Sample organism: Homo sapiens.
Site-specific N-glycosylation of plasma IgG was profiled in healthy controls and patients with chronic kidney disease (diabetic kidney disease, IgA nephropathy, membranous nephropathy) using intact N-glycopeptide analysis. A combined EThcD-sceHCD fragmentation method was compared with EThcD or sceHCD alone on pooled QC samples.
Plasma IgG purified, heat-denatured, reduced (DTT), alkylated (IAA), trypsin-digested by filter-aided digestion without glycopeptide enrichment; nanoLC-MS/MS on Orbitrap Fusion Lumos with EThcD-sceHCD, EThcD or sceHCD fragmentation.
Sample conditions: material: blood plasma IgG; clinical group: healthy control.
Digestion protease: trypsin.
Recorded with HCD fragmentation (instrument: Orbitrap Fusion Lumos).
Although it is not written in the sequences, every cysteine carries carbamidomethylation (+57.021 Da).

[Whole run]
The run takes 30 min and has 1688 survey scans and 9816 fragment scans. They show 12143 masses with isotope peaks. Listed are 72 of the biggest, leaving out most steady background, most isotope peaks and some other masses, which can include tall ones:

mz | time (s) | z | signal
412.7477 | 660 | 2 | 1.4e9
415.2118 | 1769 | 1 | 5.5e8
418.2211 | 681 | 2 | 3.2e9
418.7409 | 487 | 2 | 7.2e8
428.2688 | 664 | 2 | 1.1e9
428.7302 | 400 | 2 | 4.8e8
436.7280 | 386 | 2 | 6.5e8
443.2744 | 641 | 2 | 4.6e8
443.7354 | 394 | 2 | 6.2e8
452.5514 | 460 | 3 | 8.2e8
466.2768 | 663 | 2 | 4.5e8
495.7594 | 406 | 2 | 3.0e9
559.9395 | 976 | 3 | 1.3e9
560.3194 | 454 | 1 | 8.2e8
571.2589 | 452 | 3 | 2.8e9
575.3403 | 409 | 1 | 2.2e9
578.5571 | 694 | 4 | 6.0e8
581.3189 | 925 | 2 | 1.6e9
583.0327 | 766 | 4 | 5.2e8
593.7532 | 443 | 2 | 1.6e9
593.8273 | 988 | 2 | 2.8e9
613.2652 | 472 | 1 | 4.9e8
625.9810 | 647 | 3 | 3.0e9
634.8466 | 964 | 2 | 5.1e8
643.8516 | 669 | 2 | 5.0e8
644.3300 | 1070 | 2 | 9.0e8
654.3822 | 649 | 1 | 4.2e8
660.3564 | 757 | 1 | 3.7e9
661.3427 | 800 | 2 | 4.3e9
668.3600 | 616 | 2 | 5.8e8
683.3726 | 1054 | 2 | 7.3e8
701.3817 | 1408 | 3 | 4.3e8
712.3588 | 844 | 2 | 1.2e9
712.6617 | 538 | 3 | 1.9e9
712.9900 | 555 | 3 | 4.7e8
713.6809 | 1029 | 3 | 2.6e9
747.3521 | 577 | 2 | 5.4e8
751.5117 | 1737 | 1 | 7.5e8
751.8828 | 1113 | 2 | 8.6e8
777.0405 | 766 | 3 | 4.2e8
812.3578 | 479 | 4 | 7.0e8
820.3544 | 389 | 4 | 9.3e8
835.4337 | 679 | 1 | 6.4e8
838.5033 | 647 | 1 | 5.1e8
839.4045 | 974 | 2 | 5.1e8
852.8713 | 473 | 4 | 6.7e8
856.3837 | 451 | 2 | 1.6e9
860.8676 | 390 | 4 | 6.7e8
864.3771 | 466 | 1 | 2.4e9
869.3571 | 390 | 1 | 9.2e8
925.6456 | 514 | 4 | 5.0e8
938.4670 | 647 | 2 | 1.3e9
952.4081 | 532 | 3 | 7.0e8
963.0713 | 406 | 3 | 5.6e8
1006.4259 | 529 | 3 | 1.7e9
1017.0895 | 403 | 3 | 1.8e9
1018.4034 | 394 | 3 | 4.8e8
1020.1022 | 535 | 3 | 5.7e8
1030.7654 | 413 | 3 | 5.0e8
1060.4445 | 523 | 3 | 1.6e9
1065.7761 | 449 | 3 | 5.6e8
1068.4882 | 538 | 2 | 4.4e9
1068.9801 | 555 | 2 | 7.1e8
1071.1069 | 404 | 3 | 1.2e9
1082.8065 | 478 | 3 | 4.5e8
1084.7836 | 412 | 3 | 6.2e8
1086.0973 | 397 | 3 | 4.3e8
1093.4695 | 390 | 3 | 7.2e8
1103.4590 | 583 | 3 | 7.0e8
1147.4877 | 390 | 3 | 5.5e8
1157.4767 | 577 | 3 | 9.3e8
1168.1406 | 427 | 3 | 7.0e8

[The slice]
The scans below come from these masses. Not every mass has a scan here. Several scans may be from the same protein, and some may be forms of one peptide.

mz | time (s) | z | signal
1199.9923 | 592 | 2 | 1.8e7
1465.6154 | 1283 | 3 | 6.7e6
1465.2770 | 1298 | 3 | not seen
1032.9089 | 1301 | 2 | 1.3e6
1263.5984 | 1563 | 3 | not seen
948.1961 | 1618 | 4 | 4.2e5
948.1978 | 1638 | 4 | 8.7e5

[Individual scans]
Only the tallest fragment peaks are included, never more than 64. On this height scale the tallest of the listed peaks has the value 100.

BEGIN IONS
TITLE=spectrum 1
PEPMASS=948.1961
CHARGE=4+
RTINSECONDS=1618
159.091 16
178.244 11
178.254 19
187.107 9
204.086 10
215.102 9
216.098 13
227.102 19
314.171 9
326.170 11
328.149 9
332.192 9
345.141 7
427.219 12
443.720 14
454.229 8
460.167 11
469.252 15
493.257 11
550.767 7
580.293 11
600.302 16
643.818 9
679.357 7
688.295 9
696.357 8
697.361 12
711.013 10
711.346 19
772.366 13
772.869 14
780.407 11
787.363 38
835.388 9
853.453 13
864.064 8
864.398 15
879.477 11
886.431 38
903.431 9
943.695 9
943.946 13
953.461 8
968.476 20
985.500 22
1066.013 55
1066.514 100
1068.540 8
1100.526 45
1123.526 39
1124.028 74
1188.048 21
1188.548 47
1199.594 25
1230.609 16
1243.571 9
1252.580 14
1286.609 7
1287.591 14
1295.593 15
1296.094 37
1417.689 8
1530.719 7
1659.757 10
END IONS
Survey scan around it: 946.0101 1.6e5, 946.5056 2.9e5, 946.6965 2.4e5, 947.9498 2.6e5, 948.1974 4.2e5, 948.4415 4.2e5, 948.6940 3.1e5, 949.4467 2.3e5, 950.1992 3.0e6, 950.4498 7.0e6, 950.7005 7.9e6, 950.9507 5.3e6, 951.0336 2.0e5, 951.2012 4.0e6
Labelled peaks: 159.091 immonium W | 187.107 int(VS) | 215.102 int(VD) | 227.102 int(PE) | 314.171 int(VVD) | 326.170 int(PEV) | 328.149 b3 | 332.192 y3 | 427.219 b4 | 454.229 int(PEVQ) | 469.252 y4 | 679.357 y6-H2O | 688.295 b6 | 697.361 y6 | 711.013 y18+++ | 711.346 y18+++ M+1 | 787.363 b7 | 835.388 y21+++ | 853.453 y8 | 864.398 y22+++ | 886.431 b8 | 903.431 y15++ | 943.695 p-H2O++++ | 943.946 p-H2O++++ M+1 | 968.476 y9 | 985.500 b9 | 1066.013 y18++ | 1066.514 y18++ M+1 | 1100.526 b10 | 1123.526 y19++ | 1124.028 y19++ M+1 | 1188.048 y20++ | 1188.548 y20++ M+1 | 1199.594 b11 | 1230.609 y11 | 1243.571 y21-H2O++ | 1252.580 y21++ | 1296.094 y22++ | 1530.719 y13
Peptide: TPEVTCVVVDVSQ[+0.9840]EDPEVQFNWYVDGVEVHNAK
Reliability: 55%
Alternative assignments: TPEVTCVVVDVSQEDPEVQFNWYVDGVEVHNAK with an M+1 precursor, probability 20%; TPEVTCVVVDVSQEDPEVQ[+0.9840]FNWYVDGVEVHNAK, probability 10%; TPEVTCVVVDVSQEDPEVQFN[+0.9840]WYVDGVEVHNAK, probability 5%

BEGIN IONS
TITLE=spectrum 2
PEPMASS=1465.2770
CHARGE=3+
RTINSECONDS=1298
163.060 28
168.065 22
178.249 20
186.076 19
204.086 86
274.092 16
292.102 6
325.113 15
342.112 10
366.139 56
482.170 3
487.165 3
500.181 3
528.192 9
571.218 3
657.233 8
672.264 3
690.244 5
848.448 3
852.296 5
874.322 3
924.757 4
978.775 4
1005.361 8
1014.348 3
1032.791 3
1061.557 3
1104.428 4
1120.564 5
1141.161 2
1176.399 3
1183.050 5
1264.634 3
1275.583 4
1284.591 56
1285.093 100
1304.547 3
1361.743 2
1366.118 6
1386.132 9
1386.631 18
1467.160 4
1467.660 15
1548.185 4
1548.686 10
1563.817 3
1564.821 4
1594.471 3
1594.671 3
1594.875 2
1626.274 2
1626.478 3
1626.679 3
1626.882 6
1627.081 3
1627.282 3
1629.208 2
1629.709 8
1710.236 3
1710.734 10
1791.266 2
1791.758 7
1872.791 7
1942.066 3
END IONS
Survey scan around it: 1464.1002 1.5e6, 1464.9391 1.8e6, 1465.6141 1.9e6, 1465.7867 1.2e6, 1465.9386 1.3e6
Labelled peaks: 168.065 HexNAc-2H2O oxonium | 186.076 HexNAc-H2O oxonium | 204.086 HexNAc oxonium | 342.112 y2 | 366.139 HexHexNAc oxonium | 482.170 y4-H2O | 500.181 y4 | 528.192 Hex2HexNAc oxonium | 571.218 y5 | 672.264 y6 | 848.448 b8 | 874.322 y8 | 1005.361 y9 | 1061.557 b10 | 1104.428 y10 | 1183.050 Y0++ | 1284.591 Y1++ | 1285.093 Y1++ M+1 | 1304.547 y12 | 1386.132 Y2++ | 1386.631 Y2++ M+1 | 1467.160 Y3++ | 1548.185 Y4++ | 1548.686 Y4++ M+1 | 1629.208 Y5++ | 1629.709 Y5++ M+1
Peptide: STGKPTLYNVSLVMSDTAGTCY with an N-glycan of about 2029 Da, composition not settled
Reliability: 90%

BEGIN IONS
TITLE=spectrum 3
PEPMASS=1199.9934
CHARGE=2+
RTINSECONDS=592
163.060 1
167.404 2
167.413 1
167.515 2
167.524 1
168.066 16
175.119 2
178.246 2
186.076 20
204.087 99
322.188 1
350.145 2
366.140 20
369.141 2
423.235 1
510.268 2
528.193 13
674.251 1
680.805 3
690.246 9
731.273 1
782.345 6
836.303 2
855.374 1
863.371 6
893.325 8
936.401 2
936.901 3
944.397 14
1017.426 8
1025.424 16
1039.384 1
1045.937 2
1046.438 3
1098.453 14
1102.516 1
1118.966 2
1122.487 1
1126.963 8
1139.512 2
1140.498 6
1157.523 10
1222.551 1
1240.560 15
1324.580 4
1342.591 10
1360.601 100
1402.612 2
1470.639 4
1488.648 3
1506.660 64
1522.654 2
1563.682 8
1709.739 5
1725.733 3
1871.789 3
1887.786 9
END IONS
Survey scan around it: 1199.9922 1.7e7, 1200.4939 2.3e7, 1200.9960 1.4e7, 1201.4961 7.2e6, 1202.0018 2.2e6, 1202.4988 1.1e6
Labelled peaks: 168.066 HexNAc-2H2O oxonium | 175.119 y1 | 186.076 HexNAc-H2O oxonium | 204.087 HexNAc oxonium | 322.188 y2 | 366.140 HexHexNAc oxonium | 369.141 b3-H2O | 423.235 y3 | 510.268 y4 | 528.193 Hex2HexNAc oxonium | 680.805 Y1++ | 782.345 Y2++ | 855.374 Y2+Fuc++ | 863.371 Y3++ | 944.397 Y4++ | 1025.424 Y5++ | 1157.523 Y0 | 1360.601 Y1 | 1506.660 Y1+Fuc | 1563.682 Y2 | 1709.739 Y2+Fuc | 1725.733 Y3 | 1887.786 Y4
Peptide: EEQFN[+1241.4545]STFR
Reliability: 90%

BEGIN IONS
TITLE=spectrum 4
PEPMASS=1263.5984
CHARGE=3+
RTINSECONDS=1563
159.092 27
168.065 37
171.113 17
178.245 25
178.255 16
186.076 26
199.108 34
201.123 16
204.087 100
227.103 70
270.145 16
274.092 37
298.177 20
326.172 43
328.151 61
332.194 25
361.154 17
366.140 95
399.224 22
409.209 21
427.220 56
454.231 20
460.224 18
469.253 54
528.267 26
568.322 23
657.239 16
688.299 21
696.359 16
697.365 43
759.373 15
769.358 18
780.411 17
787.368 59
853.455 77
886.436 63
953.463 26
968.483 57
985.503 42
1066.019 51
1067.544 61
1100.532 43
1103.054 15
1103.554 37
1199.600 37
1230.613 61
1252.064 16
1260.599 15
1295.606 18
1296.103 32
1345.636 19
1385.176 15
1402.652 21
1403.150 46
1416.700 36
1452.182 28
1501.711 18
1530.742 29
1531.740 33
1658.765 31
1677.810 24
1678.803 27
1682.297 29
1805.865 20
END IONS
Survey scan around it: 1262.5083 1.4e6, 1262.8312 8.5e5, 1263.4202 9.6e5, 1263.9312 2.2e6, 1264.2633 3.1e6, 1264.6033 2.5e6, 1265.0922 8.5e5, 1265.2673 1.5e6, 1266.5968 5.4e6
Labelled peaks: 159.092 immonium W | 171.113 a2 | 199.108 b2 | 201.123 y2-NH3 | 227.103 int(PE) | 326.172 int(PEV) | 328.151 b3 | 332.194 y3 | 361.154 int(VTC) | 399.224 a4 | 409.209 b4-H2O | 427.220 b4 | 454.231 int(PEVQ) | 460.224 int(VTCV) | 469.253 y4 | 528.267 b5 | 568.322 y5 | 688.299 b6 | 697.365 y6 | 759.373 a7 | 769.358 b7-H2O | 787.368 b7 | 853.455 y8 | 886.436 b8 | 968.483 y9 | 985.503 b9 | 1066.019 y18++ | 1067.544 y10 | 1100.532 b10 | 1199.600 b11 | 1230.613 y11 | 1295.606 y22++ | 1296.103 y22++ M+1 | 1402.652 y24++ | 1403.150 y24++ M+1 | 1416.700 y12 | 1452.182 y25++ | 1501.711 y26++ | 1530.742 y13 | 1531.740 y13 M+1 | 1658.765 b15 | 1677.810 y14 | 1678.803 y14 M+1 | 1805.865 y15
Peptide: TPEVTCVVVDVSQEDPEVQFNWYVDGVEVHNAK
Reliability: 99%

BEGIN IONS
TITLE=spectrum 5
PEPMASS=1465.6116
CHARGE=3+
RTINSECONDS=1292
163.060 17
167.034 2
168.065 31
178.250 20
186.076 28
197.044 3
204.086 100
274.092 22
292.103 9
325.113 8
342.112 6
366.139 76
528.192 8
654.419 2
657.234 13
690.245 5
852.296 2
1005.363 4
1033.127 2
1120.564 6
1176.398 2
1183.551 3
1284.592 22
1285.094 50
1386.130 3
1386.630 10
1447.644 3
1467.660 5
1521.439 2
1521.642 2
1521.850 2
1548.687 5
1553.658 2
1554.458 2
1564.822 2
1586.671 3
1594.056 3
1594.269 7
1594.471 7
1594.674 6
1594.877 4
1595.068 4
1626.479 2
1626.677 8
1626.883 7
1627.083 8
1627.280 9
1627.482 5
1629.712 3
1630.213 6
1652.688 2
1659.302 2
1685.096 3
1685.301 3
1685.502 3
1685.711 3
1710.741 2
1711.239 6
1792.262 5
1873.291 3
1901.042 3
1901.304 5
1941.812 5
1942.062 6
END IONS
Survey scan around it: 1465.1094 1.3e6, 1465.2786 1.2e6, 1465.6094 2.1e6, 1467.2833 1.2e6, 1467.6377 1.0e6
Labelled peaks: no assignments
Peptide: no reliable match

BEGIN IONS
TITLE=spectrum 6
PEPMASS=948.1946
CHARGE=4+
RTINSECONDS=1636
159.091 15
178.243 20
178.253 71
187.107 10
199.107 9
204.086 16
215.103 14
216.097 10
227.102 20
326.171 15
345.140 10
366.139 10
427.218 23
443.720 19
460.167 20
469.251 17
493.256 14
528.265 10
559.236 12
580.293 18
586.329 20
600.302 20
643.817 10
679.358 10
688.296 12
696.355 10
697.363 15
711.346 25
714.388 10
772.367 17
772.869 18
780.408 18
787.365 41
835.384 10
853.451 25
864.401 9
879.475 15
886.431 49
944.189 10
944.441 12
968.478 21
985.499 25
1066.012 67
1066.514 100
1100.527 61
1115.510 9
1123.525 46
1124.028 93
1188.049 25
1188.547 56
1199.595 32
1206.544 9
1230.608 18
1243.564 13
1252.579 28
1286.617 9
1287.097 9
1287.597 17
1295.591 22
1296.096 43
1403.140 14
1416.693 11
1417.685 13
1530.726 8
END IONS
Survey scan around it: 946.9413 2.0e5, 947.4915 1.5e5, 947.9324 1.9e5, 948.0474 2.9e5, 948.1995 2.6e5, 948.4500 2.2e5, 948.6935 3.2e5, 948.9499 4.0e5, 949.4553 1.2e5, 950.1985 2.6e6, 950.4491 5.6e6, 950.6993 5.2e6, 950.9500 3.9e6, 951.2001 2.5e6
Compared with scan 4, this peptide measures about 0.98 Da heavier. Shared peaks include scan 4's y4, y6, y8, y9, y11, y12, y13 and y18++. Moved by the same mass, divided by the ion's charge: scan 4's y22++ to 1296.096, y24++ to 1403.140.
Labelled peaks: 159.091 immonium W | 187.107 int(VS) | 199.107 b2 | 215.103 int(VD) | 227.102 int(PE) | 326.171 int(PEV) | 427.218 b4 | 469.251 y4 | 528.265 b5 | 688.296 b6 | 697.363 y6 | 787.365 b7 | 835.384 y21+++ | 853.451 y8 | 864.401 y22+++ | 886.431 b8 | 968.478 y9 | 985.499 b9 | 1066.012 y18++ | 1066.514 y18++ M+1 | 1100.527 b10 | 1123.525 y19++ | 1124.028 y19++ M+1 | 1188.049 y20++ | 1188.547 y20++ M+1 | 1199.595 b11 | 1230.608 y11 | 1243.564 y21-H2O++ | 1252.579 y21++ | 1286.617 b12 | 1296.096 y22++ | 1403.140 y24++ | 1416.693 y12 | 1417.685 y12 M+1 | 1530.726 y13
Peptide: TPEVTCVVVDVSQ[+0.9840]EDPEVQFNWYVDGVEVHNAK
Reliability: 55%
Alternative assignments: TPEVTCVVVDVSQEDPEVQ[+0.9840]FNWYVDGVEVHNAK, probability 25%; TPEVTCVVVDVSQEDPEVQFN[+0.9840]WYVDGVEVHNAK, probability 5%
Positional isomers that this scan does not fully resolve.

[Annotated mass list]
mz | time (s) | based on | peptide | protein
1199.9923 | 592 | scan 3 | EEQFN[+1241.4545]STFR | IGHG2
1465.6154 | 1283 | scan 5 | not assigned | -
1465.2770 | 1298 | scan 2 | STGKPTLYNVSLVMSDTAGTCY carrying about 2029 Da of N-glycan of unsettled composition | Immunoglobulin mu heavy chain (P0DOX6)
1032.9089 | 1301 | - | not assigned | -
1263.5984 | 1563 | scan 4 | TPEVTCVVVDVSQEDPEVQFNWYVDGVEVHNAK | IGHG4
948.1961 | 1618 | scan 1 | TPEVTCVVVDVSQ[+0.9840]EDPEVQFNWYVDGVEVHNAK (modification uncertain) | IGHG4
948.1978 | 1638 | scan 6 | TPEVTCVVVDVSQ[+0.9840]EDPEVQFNWYVDGVEVHNAK (site uncertain) | IGHG4